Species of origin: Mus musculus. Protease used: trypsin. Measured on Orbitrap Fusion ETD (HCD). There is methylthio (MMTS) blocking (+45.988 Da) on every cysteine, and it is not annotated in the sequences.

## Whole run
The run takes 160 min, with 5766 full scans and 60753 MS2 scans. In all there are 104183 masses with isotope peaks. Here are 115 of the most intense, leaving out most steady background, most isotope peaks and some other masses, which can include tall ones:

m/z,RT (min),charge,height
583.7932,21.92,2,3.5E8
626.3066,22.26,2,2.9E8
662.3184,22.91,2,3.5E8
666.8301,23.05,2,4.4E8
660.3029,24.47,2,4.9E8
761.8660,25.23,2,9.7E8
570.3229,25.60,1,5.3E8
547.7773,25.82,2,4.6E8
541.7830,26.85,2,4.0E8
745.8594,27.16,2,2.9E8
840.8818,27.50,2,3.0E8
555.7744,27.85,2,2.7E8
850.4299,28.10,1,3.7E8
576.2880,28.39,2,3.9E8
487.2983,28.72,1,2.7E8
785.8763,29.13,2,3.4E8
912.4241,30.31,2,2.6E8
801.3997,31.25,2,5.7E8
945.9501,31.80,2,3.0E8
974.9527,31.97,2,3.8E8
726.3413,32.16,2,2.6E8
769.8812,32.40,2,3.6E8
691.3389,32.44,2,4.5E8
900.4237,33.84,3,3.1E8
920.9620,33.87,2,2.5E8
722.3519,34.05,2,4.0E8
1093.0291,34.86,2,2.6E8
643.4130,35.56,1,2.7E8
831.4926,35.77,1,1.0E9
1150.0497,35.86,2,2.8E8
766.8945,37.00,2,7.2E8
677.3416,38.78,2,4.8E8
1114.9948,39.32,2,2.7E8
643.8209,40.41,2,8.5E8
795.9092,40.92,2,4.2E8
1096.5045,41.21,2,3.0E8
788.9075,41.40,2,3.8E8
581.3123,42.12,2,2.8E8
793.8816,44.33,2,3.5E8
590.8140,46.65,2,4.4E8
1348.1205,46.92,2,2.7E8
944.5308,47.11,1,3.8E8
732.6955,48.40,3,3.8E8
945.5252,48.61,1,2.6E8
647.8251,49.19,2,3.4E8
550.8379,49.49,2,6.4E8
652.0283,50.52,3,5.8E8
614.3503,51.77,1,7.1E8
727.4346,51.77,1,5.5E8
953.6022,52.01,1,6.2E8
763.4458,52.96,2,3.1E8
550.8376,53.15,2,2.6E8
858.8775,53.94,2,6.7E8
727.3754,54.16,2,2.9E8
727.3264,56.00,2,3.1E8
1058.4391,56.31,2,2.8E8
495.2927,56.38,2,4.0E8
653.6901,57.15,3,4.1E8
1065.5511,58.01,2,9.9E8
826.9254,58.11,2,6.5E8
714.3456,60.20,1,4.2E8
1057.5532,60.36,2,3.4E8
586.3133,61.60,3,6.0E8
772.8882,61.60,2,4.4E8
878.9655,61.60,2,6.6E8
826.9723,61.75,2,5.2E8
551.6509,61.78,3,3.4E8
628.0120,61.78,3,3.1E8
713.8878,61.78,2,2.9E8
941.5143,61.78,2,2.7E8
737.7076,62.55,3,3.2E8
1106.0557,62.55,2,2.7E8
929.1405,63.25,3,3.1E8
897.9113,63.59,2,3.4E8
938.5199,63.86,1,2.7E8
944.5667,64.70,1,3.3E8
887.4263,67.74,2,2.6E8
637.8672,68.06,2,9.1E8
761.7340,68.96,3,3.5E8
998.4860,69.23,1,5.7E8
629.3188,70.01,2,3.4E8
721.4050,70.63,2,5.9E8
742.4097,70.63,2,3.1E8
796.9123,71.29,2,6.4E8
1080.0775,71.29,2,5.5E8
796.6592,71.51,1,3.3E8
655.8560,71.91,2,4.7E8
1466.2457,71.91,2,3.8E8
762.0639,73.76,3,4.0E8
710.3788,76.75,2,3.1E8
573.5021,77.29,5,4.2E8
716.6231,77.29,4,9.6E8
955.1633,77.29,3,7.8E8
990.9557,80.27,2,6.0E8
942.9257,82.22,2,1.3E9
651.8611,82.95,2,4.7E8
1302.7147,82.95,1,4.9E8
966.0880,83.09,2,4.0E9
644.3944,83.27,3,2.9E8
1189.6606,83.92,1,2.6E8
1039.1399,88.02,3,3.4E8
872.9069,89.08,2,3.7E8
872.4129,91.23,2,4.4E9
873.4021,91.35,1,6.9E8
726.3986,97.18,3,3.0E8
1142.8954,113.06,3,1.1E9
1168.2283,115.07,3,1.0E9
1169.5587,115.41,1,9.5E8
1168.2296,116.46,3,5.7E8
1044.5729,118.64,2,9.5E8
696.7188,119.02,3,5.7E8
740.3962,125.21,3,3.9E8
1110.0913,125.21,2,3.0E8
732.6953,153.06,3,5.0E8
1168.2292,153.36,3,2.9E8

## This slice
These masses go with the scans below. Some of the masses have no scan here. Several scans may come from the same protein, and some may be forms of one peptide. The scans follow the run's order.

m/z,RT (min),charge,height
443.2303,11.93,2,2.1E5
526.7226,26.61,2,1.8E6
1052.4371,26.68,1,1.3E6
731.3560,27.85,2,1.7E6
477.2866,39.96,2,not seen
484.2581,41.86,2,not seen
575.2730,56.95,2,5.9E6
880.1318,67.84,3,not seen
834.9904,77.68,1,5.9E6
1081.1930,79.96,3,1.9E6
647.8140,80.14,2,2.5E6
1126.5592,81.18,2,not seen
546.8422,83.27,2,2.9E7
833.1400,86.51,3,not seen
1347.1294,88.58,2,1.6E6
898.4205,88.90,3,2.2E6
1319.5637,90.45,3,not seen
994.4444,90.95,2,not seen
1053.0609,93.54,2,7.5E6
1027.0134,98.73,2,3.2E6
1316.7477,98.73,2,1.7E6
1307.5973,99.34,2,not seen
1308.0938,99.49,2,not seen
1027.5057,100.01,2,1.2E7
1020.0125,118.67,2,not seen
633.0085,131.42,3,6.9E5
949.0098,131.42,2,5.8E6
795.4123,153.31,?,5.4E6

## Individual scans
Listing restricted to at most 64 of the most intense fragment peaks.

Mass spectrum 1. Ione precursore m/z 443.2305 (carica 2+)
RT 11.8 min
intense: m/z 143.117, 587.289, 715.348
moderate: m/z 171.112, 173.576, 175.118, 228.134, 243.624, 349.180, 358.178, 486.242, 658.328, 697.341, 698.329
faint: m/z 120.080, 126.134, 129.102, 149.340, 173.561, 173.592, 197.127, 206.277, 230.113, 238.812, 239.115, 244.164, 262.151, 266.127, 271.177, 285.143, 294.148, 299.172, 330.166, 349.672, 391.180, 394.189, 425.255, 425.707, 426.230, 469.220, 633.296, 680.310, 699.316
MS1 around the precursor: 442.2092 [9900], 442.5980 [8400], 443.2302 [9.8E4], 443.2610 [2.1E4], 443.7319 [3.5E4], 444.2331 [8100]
Putative peptide: GIGATHSSR - 99%
Protein: Small ribosomal subunit protein uS19 (Rps15, P62843)
Peak annotations:
143.117: a_2
171.112: b_2
175.118: y_1
228.134: b_3
230.113: int(GAT)
239.115: int(TH)
243.624: y_4++
262.151: y_2
271.177: a_4
285.143: y_5-H2O++
294.148: y_5++
299.172: b_4
349.180: y_3
358.178: y_7++
469.220: y_4-NH3
486.242: y_4
587.289: y_5
658.328: y_6
697.341: y_7-H2O
715.348: y_7

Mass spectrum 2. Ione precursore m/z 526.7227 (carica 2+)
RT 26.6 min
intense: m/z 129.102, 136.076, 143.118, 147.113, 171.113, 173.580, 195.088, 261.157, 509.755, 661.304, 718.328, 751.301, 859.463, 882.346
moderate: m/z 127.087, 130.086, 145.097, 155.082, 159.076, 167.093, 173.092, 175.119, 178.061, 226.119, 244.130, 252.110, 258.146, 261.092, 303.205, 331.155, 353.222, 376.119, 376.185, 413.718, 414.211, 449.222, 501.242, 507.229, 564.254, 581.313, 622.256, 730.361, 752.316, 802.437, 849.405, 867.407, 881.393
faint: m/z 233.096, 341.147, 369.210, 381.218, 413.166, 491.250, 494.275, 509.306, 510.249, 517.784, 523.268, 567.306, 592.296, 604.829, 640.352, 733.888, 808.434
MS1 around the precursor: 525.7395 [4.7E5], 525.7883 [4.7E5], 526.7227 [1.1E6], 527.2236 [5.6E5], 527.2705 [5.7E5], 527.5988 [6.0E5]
Putative peptide: AVMEDMDNK - 99%
Protein: Palmitoyl protein thioesterase-like protein (9530002B09Rik, Q8R2F8)
Peak annotations:
129.102: y_1-H2O
130.086: y_1-NH3
143.118: a_2
147.113: y_1
171.113: b_2
244.130: y_2-NH3
261.157: y_2
376.119: int(MED)
376.185: y_3
507.229: y_4
622.256: y_5
751.301: y_6
882.346: y_7

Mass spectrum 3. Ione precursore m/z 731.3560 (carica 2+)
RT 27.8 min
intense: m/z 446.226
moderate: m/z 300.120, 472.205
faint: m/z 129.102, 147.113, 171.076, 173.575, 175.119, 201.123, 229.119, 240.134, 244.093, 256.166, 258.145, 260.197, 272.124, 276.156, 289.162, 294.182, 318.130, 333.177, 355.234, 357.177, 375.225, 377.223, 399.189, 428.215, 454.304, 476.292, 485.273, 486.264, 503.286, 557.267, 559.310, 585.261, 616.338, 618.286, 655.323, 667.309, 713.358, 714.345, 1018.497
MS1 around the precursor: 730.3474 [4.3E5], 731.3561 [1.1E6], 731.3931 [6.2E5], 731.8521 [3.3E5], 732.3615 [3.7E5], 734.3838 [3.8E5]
Putative peptide: unassigned

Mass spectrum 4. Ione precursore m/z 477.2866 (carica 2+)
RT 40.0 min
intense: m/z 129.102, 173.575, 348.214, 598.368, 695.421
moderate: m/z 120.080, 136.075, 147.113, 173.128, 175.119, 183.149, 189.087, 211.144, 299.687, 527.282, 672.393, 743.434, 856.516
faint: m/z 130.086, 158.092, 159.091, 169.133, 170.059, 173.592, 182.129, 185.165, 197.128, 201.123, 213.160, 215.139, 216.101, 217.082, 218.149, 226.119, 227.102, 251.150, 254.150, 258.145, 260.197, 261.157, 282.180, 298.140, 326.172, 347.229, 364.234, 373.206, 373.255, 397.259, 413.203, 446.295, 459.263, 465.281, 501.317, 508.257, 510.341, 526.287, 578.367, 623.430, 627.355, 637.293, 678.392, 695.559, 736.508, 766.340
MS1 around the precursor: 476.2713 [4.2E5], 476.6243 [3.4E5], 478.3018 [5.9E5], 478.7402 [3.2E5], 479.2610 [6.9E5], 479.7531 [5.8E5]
Putative peptide: PLAPEVSIK - 99%
Protein: Multifunctional protein CAD (Cad, B2RQC6)
Peak annotations:
129.102: y_1-H2O
130.086: y_1-NH3
147.113: y_1
183.149: a_2
211.144: b_2
215.139: y_4-NH3++
260.197: y_2
282.180: b_3
347.229: y_3
446.295: y_4
672.393: y_6
743.434: y_7
856.516: y_8

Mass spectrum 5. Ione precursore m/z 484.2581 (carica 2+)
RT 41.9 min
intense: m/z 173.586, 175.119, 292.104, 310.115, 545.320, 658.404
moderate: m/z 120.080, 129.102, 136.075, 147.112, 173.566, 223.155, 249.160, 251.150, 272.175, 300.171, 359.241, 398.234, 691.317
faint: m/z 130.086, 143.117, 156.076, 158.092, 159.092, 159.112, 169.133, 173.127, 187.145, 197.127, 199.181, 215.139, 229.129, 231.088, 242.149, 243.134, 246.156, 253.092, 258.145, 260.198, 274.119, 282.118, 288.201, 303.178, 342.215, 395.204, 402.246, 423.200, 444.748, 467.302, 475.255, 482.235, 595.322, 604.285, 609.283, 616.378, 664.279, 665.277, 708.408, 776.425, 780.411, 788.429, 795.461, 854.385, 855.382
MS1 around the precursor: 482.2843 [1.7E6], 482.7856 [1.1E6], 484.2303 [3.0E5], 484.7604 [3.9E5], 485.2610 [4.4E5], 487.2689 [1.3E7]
Putative peptide: GDHLWIAR - 99%
Protein: Glutamine synthetase (Glul, P15105)
Peak annotations:
158.092: y_1-NH3
159.092: W immonium
175.119: y_1
223.155: int(HL-CO)
229.129: y_2-NH3
246.156: y_2
251.150: int(HL)
253.092: int(DH)
272.175: int(LW-CO)
282.118: a_3
292.104: b_3-H2O
300.171: int(LW)
310.115: b_3
342.215: y_3-NH3
359.241: y_3
395.204: a_4
398.234: y_6++
423.200: b_4
475.255: precursor-H2O++
545.320: y_4
609.283: b_5
658.404: y_5
795.461: y_6

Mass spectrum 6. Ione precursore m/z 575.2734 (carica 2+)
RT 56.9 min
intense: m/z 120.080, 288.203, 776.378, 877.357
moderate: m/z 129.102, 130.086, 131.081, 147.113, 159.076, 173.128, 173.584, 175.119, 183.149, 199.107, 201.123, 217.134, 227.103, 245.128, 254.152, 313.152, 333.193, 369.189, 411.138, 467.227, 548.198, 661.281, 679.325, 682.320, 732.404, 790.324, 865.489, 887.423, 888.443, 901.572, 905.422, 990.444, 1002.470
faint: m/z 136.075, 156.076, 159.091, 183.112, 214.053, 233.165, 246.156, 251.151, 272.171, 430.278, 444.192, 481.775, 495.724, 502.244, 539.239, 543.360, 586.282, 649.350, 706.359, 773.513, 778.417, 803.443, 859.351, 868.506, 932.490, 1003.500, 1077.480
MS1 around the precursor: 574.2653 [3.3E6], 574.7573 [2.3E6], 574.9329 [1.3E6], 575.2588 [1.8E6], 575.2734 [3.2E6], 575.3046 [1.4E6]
Putative peptide: FPEPSQMWK - 99%
Protein: Palmitoyl protein thioesterase-like protein (9530002B09Rik, Q8R2F8)
Peak annotations:
120.080: F immonium
129.102: y_1-H2O
130.086: y_1-NH3
147.113: y_1
159.091: W immonium
217.134: a_2
245.128: b_2
313.152: int(PSQ)
333.193: y_2
444.192: int(PSQM)
679.325: y_5
776.378: y_6
905.422: y_7
1002.470: y_8

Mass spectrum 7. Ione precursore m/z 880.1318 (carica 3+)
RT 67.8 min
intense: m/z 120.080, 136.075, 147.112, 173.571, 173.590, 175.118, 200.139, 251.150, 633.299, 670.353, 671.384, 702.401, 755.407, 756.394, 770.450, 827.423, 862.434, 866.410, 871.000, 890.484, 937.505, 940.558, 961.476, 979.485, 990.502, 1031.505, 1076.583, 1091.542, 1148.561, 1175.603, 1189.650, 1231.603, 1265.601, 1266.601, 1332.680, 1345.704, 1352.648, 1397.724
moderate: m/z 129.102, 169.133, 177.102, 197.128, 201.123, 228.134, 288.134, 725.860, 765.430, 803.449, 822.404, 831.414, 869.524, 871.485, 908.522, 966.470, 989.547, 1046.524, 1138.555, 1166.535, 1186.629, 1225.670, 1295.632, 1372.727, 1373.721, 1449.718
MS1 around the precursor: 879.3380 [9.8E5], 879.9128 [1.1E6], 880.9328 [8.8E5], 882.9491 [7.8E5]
Putative peptide: GANPGFHEAIGDVLALSVSTPAHLHK - 90%
Protein: Angiotensin-converting enzyme (Ace, P09470)
Peak annotations:
120.080: F immonium
129.102: y_1-H2O
147.112: y_1
633.299: b_13++
702.401: y_6
803.449: y_7
871.000: y_17-NH3++
890.484: y_8
989.547: y_9
1076.583: y_10
1166.535: b_12
1189.650: y_11
1265.601: b_13
1266.601: b_13 M+1
1449.718: b_15

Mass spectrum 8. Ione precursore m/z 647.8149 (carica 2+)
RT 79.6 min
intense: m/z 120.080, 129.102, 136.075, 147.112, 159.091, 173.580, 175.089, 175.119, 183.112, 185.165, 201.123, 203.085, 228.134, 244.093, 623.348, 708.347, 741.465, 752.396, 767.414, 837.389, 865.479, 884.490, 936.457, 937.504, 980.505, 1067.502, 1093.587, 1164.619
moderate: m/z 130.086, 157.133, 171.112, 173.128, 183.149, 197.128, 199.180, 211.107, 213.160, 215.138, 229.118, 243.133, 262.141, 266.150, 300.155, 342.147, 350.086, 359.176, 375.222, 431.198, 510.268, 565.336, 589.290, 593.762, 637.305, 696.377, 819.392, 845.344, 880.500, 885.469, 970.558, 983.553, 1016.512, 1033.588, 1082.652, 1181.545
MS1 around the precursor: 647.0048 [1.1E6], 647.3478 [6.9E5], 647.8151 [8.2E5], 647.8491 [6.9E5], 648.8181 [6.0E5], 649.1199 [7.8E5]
Putative peptide: LNMVEACLLDK - 99%
Protein: Gamma-interferon-inducible lysosomal thiol reductase (Ifi30, Q9ESY9)
Peak annotations:
129.102: y_1-H2O
130.086: y_1-NH3
147.112: y_1
211.107: b_2-NH3
228.134: b_2
262.141: y_2
300.155: int(VEA)
342.147: b_3-NH3
350.086: int(EAC)
359.176: b_3
375.222: y_3
431.198: int(MVEA)
637.305: y_5
708.347: y_6
837.389: y_7
936.457: y_8
1067.502: y_9
1181.545: y_10

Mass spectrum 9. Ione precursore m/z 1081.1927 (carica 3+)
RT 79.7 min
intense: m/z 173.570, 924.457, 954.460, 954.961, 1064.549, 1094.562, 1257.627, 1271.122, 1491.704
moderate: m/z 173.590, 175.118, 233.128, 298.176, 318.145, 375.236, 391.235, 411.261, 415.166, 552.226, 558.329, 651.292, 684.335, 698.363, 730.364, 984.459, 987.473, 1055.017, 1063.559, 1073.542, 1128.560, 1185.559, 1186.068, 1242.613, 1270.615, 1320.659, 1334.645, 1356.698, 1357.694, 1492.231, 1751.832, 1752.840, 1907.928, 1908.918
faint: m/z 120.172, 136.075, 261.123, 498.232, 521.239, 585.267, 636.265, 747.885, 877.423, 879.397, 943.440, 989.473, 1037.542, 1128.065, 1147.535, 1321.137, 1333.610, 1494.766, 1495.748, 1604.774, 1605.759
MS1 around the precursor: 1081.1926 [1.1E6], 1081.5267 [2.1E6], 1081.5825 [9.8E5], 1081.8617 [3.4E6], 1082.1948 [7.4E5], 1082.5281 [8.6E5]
Putative peptide: PYGPTSVGLDFSLPGMEHVYGIPEHADSLR - 99%
Protein: Neutral alpha-glucosidase AB (Ganab, Q8BHN3)
Peak annotations:
136.075: Y immonium
175.118: y_1
233.128: a_2
261.123: b_2
298.176: int(SLP)
318.145: b_3
375.236: y_3
415.166: int(PGME)
498.232: b_5-H2O
552.226: int(PGMEH)
585.267: b_6-H2O
651.292: int(PGMEHV)
684.335: b_7-H2O
698.363: y_6
877.423: y_15++
924.457: y_8
943.440: b_18++
954.460: y_17++
954.961: y_17++ M+1
987.473: b_10
1037.542: y_9
1094.562: y_10
1128.065: y_20++
1128.560: y_20++ M+1
1185.559: y_21++
1186.068: y_21++ M+1
1257.627: y_11
1270.615: y_23++
1271.122: y_23++ M+1
1334.645: b_13
1356.698: y_12
1357.694: y_12 M+1
1604.774: y_14-H2O
1605.759: y_14-NH3
1907.928: y_17
1908.918: y_17 M+1

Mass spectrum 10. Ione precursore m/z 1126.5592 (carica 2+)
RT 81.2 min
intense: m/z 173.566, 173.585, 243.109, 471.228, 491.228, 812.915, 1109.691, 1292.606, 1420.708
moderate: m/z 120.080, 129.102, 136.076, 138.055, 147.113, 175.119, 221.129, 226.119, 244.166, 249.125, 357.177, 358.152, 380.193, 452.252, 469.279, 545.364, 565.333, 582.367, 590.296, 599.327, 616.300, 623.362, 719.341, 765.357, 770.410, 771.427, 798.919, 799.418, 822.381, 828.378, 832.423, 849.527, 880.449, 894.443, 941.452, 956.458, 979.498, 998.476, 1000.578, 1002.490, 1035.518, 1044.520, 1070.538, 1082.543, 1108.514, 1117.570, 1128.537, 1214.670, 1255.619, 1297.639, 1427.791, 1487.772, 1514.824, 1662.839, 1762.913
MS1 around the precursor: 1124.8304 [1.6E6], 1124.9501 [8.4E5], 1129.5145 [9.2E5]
Putative peptide: TFNQVEIKPEMIGHYLGEF - 99%
Protein: Small ribosomal subunit protein uS19 (Rps15, P62843)
Peak annotations:
120.080: F immonium
136.076: Y immonium
221.129: a_2
249.125: b_2
357.177: int(QVE)
358.152: int(GHY)
471.228: int(PEMI)
491.228: b_4
590.296: b_5
719.341: b_6
765.357: y_6
812.915: b_14++
822.381: y_7
832.423: b_7
894.443: b_15++
979.498: b_17++
1002.490: y_17++
1035.518: b_18-NH3++
1117.570: precursor-H2O++
1292.606: y_11
1420.708: y_12
1487.772: b_13
1662.839: y_14

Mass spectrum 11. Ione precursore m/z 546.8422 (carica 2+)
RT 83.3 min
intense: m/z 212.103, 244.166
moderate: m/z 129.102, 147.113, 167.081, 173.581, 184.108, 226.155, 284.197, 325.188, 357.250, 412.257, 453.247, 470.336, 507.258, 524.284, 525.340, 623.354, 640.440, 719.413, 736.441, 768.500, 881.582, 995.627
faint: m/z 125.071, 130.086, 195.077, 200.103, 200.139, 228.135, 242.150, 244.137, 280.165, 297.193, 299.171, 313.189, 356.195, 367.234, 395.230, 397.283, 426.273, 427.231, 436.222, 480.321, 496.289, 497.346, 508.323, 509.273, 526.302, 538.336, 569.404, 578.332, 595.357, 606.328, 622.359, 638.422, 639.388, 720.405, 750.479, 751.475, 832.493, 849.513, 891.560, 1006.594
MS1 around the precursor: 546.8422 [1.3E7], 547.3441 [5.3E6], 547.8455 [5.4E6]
Putative peptide: not identified

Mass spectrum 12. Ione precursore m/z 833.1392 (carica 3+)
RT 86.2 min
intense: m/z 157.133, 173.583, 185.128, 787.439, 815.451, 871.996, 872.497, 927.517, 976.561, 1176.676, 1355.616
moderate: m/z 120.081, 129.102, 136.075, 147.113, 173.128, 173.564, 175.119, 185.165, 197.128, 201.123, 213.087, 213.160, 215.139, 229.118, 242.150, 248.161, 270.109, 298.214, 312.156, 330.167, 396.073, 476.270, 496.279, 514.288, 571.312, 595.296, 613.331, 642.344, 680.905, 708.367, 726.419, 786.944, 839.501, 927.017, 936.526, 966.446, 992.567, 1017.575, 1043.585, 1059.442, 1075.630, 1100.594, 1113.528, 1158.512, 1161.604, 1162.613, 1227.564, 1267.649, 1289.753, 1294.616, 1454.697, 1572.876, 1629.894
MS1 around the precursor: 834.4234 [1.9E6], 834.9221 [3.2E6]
Putative peptide: ALLDTLQLGPDALTVHLIHEVTK - 99%
Protein: Neutral alpha-glucosidase AB (Ganab, Q8BHN3)
Peak annotations:
129.102: y_1-H2O
147.113: y_1
157.133: a_2
173.128: int(TV-CO)
185.128: b_2
197.128: int(TL-H2O)
201.123: int(TV)
213.087: int(PD)
215.139: int(TL)
229.118: int(LD)
242.150: int(LQ)
248.161: y_2
270.109: int(GPD)
298.214: b_3
312.156: int(LDT-H2O)
330.167: int(LDT)
476.270: y_4
496.279: b_5-H2O
514.288: b_5
613.331: y_5
680.905: y_12++
726.419: y_6
786.944: y_14++
787.439: y_14++ M+1
815.451: y_15++
839.501: y_7
871.996: y_16++
872.497: y_16++ M+1
927.017: y_17-H2O++
927.517: y_17-NH3++
976.561: y_8
992.567: y_18++
1075.630: y_9
1100.594: y_20++
1176.676: y_10
1289.753: y_11
1572.876: y_14
1629.894: y_15

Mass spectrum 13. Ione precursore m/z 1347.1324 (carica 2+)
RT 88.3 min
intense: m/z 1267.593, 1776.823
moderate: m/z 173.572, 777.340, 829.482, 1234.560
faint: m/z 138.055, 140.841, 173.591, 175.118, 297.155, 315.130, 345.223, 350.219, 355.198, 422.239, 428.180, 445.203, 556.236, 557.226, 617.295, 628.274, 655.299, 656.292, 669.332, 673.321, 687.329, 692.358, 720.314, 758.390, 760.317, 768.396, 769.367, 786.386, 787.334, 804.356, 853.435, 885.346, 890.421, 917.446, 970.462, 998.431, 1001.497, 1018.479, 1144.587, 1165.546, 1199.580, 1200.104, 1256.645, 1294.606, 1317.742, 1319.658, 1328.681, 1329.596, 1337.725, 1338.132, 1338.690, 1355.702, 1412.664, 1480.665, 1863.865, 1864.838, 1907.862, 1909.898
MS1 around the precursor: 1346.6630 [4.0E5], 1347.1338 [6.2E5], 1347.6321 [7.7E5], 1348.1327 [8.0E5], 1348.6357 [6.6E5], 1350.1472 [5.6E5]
Putative peptide: ITGTNAEVMPAQWEFQIGPCEGIR - 99%
Protein: Glutamine synthetase (Glul, P15105)
Peak annotations:
175.118: y_1
297.155: int(PAQ)
315.130: int(NAE)
345.223: y_3
355.198: b_4-H2O
687.329: b_7
720.314: y_6
760.317: y_7-NH3
769.367: b_8-NH3
777.340: y_7
890.421: y_8
917.446: b_9
1018.479: y_9
1165.546: y_10
1338.132: precursor-H2O++
1480.665: y_12
1776.823: y_15
1907.862: y_16

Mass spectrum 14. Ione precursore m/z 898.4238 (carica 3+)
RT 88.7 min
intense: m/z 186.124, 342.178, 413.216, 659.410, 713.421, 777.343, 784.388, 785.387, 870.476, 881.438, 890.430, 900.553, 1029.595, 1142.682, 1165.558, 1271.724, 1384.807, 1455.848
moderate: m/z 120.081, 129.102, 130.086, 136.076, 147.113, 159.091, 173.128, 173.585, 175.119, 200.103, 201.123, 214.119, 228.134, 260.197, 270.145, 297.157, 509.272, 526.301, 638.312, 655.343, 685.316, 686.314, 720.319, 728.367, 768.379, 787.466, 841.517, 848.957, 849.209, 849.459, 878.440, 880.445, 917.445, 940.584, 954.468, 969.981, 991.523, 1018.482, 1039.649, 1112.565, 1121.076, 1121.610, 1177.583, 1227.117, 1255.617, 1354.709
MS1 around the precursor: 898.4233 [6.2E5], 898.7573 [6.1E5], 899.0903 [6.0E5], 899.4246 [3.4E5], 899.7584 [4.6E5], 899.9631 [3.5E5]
Same neutral mass as scan 13, in a different charge state and at about the same time. The peaks in common include that scan's b_9, y_1, y_6, y_7, y_8, y_9 and y_10.
Putative peptide: ITGTNAEVMPAQWEFQIGPCEGIR - 90%
Protein: Glutamine synthetase (Glul, P15105)
Peak annotations:
120.081: F immonium
159.091: W immonium
175.119: y_1
720.319: y_6
777.343: y_7
890.430: y_8
917.445: b_9
1018.482: y_9
1165.558: y_10
Probably co-isolated: NVQALEIELQSQLALK (2+), giving y_1 147.113, b_2 214.119, y_2 260.197, b_3 342.178, b_4 413.216, b_5 526.301, b_6 655.343, y_6 659.410, y_7 787.466, y_8 900.553, y_9 1029.595, y_10 1142.682, y_11 1271.724, y_12 1384.807, y_13 1455.848

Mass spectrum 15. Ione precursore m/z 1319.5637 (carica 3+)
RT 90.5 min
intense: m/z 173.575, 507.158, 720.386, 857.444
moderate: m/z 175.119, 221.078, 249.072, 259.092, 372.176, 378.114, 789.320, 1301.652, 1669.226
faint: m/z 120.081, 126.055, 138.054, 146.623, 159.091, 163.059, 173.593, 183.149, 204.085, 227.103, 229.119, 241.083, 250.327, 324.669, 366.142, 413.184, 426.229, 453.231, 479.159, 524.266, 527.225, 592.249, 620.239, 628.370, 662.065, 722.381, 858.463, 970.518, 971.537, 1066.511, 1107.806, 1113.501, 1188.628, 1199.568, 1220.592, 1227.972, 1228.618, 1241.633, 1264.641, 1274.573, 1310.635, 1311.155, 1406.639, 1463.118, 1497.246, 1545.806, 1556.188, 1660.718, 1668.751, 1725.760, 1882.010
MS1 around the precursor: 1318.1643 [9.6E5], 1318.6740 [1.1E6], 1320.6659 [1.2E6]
Putative peptide: CVEELPEWNFDGSSTFQSEGSN[+0.9840]SDMYLHPVAMFR - 50% / CVEELPEWN[+0.9840]FDGSSTFQSEGSNSDMYLHPVAMFR - 30%
The fragments leave the site open.
Protein: Glutamine synthetase (Glul, P15105), if the peptide is right
Peak annotations (best match):
120.081: F immonium
159.091: W immonium
175.119: y_1
221.078: a_2
227.103: int(PE)
229.119: int(VE)
241.083: int(EE-H2O)
249.072: b_2
259.092: int(EE)
372.176: int(EEL)
378.114: b_3
413.184: int(PEW)
453.231: y_3
479.159: a_4
507.158: b_4
524.266: y_4
527.225: int(PEWN)
592.249: a_5
620.239: b_5
720.386: y_6
789.320: int(PEWNFD)
857.444: y_7
970.518: y_8
1264.641: y_10
1463.118: y_26++
1556.188: y_27++
1660.718: y_29-NH3++
1668.751: y_14
1669.226: y_29++
1725.760: y_15

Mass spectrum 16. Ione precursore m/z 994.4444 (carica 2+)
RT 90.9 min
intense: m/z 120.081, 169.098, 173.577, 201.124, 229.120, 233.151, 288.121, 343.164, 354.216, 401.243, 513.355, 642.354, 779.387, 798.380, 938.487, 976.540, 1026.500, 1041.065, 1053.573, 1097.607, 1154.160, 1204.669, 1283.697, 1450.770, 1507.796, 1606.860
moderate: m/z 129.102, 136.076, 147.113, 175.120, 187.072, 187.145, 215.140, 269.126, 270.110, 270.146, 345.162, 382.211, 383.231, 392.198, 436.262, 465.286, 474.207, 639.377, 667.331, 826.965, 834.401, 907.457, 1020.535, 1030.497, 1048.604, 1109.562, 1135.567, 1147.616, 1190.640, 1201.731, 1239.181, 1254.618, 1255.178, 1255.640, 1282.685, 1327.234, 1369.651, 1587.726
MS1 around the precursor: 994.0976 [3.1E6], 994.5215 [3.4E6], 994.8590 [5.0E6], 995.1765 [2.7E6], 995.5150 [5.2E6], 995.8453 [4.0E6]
Putative peptide: GETISMDDIEVMFQMNK - 90%
Protein: Palmitoyl protein thioesterase-like protein (9530002B09Rik, Q8R2F8)
Peak annotations:
120.081: F immonium
129.102: y_1-H2O
147.113: y_1
187.072: b_2
270.110: b_3-H2O
288.121: b_3
392.198: y_3
667.331: y_5

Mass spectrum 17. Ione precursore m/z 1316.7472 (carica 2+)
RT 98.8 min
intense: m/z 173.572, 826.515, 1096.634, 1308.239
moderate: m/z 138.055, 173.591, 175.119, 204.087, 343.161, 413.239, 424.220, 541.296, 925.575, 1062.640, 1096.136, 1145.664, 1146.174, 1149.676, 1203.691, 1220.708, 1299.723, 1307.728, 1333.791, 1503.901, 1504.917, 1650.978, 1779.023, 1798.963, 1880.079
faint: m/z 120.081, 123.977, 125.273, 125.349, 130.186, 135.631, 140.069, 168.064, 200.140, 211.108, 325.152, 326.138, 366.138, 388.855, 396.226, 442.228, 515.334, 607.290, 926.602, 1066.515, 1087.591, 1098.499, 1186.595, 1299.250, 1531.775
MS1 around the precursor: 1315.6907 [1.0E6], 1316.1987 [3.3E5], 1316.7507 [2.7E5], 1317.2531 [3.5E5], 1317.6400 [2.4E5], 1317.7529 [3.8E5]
Putative peptide: QVDVPTLTGAFGILASHVPTLQVLR - 99%
Protein: ATP synthase F(1) complex subunit delta, mitochondrial (Atp5f1d, Q9D3D9)
Peak annotations:
120.081: F immonium
175.119: y_1
200.140: a_2
211.108: b_2-NH3
325.152: b_3-H2O
326.138: b_3-NH3
343.161: b_3
413.239: int(PTLT)
424.220: b_4-H2O
442.228: b_4
515.334: y_4
541.296: int(PTLTGA)
826.515: y_7
925.575: y_8
1062.640: y_9
1096.136: y_21++
1096.634: y_21++ M+1
1145.664: y_22++
1146.174: y_22++ M+1
1149.676: y_10
1186.595: b_12
1203.691: y_11-NH3
1220.708: y_11
1307.728: precursor-H2O++
1308.239: precursor-NH3++
1333.791: y_12
1503.901: y_14
1504.917: y_14 M+1
1650.978: y_15
1779.023: y_17
1880.079: y_18

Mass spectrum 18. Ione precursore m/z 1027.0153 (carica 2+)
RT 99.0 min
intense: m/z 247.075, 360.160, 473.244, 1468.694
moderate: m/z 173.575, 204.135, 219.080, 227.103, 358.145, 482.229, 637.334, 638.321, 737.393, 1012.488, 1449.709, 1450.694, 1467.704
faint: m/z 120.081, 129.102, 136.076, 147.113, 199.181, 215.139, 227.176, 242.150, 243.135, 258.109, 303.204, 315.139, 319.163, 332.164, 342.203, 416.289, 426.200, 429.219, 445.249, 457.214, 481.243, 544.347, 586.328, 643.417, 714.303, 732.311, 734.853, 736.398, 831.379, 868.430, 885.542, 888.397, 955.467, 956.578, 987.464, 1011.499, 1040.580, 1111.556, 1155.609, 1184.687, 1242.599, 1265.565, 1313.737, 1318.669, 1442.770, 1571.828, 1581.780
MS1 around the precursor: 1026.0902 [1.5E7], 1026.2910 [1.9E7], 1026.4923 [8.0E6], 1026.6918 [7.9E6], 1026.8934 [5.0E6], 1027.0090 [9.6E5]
Putative peptide: DMIILPEMVGSMVGVYNGK - 99%
Protein: Small ribosomal subunit protein uS19 (Rps15, P62843)
Peak annotations:
129.102: y_1-H2O
136.076: Y immonium
147.113: y_1
199.181: int(II-CO)
204.135: y_2
219.080: a_2
227.103: int(PE)
227.176: int(II)
247.075: b_2
332.164: a_3
358.145: int(PEM)
360.160: b_3
445.249: a_4
457.214: int(PEMV)
473.244: b_4
481.243: y_4
586.328: b_5
637.334: y_6
736.398: y_7
1011.499: y_10
1467.704: y_14

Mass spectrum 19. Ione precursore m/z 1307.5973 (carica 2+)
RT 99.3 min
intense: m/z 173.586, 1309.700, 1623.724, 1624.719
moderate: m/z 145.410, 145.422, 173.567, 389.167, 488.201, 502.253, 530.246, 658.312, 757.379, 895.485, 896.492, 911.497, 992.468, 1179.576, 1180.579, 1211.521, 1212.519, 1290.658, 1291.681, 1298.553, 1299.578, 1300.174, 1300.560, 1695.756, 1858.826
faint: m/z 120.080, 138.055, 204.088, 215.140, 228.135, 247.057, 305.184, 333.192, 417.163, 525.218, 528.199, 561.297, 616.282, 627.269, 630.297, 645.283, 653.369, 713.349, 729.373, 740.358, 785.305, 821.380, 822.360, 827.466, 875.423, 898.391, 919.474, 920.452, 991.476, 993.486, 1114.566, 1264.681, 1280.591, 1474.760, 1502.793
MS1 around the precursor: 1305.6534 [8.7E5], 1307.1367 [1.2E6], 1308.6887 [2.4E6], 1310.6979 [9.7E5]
Putative peptide: LGPCLQVYAPEVSPESIMECATGK - 99%
Protein: Gamma-interferon-inducible lysosomal thiol reductase (Ifi30, Q9ESY9)
Peak annotations:
305.184: y_3
417.163: b_4
502.253: a_5
525.218: y_5
530.246: b_5
658.312: b_6
740.358: b_7-NH3
757.379: b_7
785.305: y_7
898.391: y_8
920.452: b_8
991.476: b_9
1211.521: y_11
1212.519: y_11 M+1
1298.553: y_12
1623.724: y_15
1624.719: y_15 M+1

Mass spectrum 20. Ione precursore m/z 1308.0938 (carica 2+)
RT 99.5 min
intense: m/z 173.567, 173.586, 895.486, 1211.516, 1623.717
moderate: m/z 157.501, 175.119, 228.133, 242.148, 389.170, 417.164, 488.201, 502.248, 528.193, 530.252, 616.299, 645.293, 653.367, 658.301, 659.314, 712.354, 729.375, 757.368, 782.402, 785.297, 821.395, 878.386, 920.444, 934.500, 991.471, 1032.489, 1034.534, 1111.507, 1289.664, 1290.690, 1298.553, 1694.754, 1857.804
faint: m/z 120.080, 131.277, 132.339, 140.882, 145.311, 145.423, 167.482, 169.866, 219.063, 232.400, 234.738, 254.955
Putative peptide: LGPCLQVYAPEVSPESIMECATGK via the M+1 peak - 90%
Protein: Gamma-interferon-inducible lysosomal thiol reductase (Ifi30, Q9ESY9)
Peak annotations:
389.170: a_4
417.164: b_4
488.201: int(PCLQ)
530.252: b_5
658.301: b_6
757.368: b_7
785.297: y_7
920.444: b_8
991.471: b_9
1211.516: y_11
1298.553: y_12
1623.717: y_15
1694.754: y_16
1857.804: y_17

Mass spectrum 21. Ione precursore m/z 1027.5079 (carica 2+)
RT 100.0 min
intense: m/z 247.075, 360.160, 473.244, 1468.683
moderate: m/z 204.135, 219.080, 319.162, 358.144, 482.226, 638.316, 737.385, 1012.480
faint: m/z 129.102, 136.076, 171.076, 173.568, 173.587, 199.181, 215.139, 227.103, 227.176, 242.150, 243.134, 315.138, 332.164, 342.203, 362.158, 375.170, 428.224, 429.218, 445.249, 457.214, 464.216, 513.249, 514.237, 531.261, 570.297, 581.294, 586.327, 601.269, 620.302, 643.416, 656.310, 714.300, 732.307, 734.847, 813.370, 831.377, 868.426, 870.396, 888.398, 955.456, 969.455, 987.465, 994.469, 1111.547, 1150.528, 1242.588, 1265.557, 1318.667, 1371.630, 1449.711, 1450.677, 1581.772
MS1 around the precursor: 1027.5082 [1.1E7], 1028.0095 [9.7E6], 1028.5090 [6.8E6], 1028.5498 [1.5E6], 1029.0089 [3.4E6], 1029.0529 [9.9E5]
Against scan 18, the neutral mass is about 0.99 Da heavier. The peaks in common include that scan's b_2, b_3, b_4, b_5 and y_2. Moved by the same mass: that scan's y_4 to 482.226, y_6 to 638.316, y_7 to 737.385, y_10 to 1012.480, y_14 to 1468.683.
Putative peptide: DMIILPEMVGSMVGVYN[+0.9840]GK - 99%
Protein: Small ribosomal subunit protein uS19 (Rps15, P62843)
Peak annotations:
129.102: y_1-H2O
136.076: Y immonium
199.181: int(II-CO)
204.135: y_2
219.080: a_2
227.103: int(PE)
227.176: int(II)
247.075: b_2
319.162: y_3
332.164: a_3
358.144: int(PEM)
360.160: b_3
375.170: int(MVGS)
445.249: a_4
457.214: int(PEMV)
464.216: y_4-H2O
473.244: b_4
482.226: y_4
514.237: int(PEMVG)
581.294: y_5
586.327: b_5
601.269: int(PEMVGS)
638.316: y_6
734.847: y_14++
737.385: y_7
868.426: y_8
955.456: y_9
994.469: y_10-H2O
1012.480: y_10
1111.547: y_11
1242.588: y_12
1371.630: y_13
1450.677: y_14-H2O
1468.683: y_14
1581.772: y_15

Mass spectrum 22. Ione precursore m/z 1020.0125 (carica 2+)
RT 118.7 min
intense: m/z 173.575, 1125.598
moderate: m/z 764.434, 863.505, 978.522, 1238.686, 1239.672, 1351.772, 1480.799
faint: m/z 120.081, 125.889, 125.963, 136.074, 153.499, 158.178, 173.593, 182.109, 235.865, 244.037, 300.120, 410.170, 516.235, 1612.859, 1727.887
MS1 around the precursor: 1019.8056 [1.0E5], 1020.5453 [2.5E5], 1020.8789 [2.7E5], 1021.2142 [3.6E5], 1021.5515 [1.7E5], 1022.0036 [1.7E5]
Putative peptide: AGPSDMELLFDVFLETVR - 90%
Protein: Multifunctional protein CAD (Cad, B2RQC6)
Peak annotations:
120.081: F immonium
300.120: int(PSD)
410.170: b_5-H2O
764.434: y_6
863.505: y_7
978.522: y_8
1125.598: y_9
1238.686: y_10
1351.772: y_11
1480.799: y_12

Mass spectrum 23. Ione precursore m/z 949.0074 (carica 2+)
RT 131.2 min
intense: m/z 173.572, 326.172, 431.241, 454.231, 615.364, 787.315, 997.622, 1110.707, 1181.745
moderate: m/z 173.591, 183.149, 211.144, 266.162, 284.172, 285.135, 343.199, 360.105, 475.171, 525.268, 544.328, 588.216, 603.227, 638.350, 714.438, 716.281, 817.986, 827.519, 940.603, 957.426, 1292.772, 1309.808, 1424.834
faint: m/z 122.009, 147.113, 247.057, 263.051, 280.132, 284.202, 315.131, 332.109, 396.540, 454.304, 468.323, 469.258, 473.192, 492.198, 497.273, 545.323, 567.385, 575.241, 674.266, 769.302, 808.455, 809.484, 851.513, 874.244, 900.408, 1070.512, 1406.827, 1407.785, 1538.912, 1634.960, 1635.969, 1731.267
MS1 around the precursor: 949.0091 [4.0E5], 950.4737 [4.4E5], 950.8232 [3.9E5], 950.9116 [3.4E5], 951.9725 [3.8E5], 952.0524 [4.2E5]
Putative peptide: [+42.0106]-ACPLDQAIGLLVAIFHK - 99%
Protein: Protein S100-A6 (S100a6, P14069)
Peak annotations:
147.113: y_1
183.149: int(PL-CO)
211.144: int(PL)
247.057: int(CP)
263.051: b_2
266.162: y_2-H2O
284.172: y_2
285.135: int(FH)
315.131: int(DQA)
326.172: int(PLD)
332.109: a_3
360.105: b_3
431.241: y_3
454.231: int(PLDQ)
469.258: int(AIFH)
473.192: b_4
475.171: int(CPLD)
525.268: int(PLDQA)
544.328: y_4
588.216: b_5
615.364: y_5
638.350: int(PLDQAI)
714.438: y_6
716.281: b_6
769.302: b_7-H2O
787.315: b_7
809.484: y_15-NH3++
817.986: y_15++
827.519: y_7
900.408: b_8
940.603: y_8
957.426: b_9
997.622: y_9
1070.512: b_10
1110.707: y_10
1181.745: y_11
1292.772: y_12-NH3
1309.808: y_12
1406.827: y_13-H2O
1407.785: y_13-NH3
1424.834: y_13
1634.960: y_15
1635.969: y_15 M+1

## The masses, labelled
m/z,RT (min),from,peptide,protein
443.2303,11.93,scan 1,GIGATHSSR,Rps15
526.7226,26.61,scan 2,AVMEDMDNK,Palmitoyl protein thioesterase-like protein (Q8R2F8)
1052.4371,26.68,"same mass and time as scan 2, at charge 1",AVMEDMDNK,Palmitoyl protein thioesterase-like protein (Q8R2F8)
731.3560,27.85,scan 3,no label,-
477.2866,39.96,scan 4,PLAPEVSIK,Cad
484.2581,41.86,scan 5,GDHLWIAR,Glul
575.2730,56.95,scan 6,FPEPSQMWK,Palmitoyl protein thioesterase-like protein (Q8R2F8)
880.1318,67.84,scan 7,GANPGFHEAIGDVLALSVSTPAHLHK,Ace
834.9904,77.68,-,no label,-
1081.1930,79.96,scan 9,PYGPTSVGLDFSLPGMEHVYGIPEHADSLR,Ganab
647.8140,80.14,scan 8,LNMVEACLLDK,Ifi30
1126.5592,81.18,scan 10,TFNQVEIKPEMIGHYLGEF,Rps15
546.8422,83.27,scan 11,no label,-
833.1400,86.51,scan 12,ALLDTLQLGPDALTVHLIHEVTK,Ganab
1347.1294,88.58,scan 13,ITGTNAEVMPAQWEFQIGPCEGIR,Glul
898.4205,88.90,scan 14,ITGTNAEVMPAQWEFQIGPCEGIR,Glul
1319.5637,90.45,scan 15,CVEELPEWNFDGSSTFQSEGSN[+0.9840]SDMYLHPVAMFR (only a guess),"Glul, if the peptide is right"
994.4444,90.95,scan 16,GETISMDDIEVMFQMNK,Palmitoyl protein thioesterase-like protein (Q8R2F8)
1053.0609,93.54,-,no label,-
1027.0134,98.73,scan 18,DMIILPEMVGSMVGVYNGK,Rps15
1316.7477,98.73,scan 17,QVDVPTLTGAFGILASHVPTLQVLR,Atp5f1d
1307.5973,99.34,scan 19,LGPCLQVYAPEVSPESIMECATGK,Ifi30
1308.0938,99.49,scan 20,LGPCLQVYAPEVSPESIMECATGK via the M+1 peak,Ifi30
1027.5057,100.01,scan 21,DMIILPEMVGSMVGVYN[+0.9840]GK,Rps15
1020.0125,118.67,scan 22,AGPSDMELLFDVFLETVR,Cad
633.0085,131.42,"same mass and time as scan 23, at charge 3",[+42.0106]-ACPLDQAIGLLVAIFHK,S100a6
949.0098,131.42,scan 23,[+42.0106]-ACPLDQAIGLLVAIFHK,S100a6
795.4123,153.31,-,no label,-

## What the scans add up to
- Scans 1, 10, 18 and 21: 3 peptides of Small ribosomal subunit protein uS19 (Rps15, P62843). These scans cover residues 82-119 and 132-140 of its 145 residues.
- Scans 2, 6 and 16: 3 peptides of Palmitoyl protein thioesterase-like protein (9530002B09Rik, Q8R2F8). These scans cover residues 45-61, 74-82 and 109-117 of its 135 residues.
- Scans 4 and 22: 2 peptides of Multifunctional protein CAD (Cad, B2RQC6). These scans cover residues 157-165 and 341-358 of its 2225 residues.
- Scans 5, 13 and 14: 2 peptides of Glutamine synthetase (Glul, P15105). These scans cover residues 190-213 and 215-222 of its 373 residues. Scan 15 may belong here too.
- Scans 8, 19 and 20: 2 peptides of Gamma-interferon-inducible lysosomal thiol reductase (Ifi30, Q9ESY9). These scans cover residues 123-133 and 156-179 of its 248 residues.
- Scans 9 and 12: 2 peptides of Neutral alpha-glucosidase AB (Ganab, Q8BHN3). These scans cover residues 62-84 and 238-267 of its 944 residues.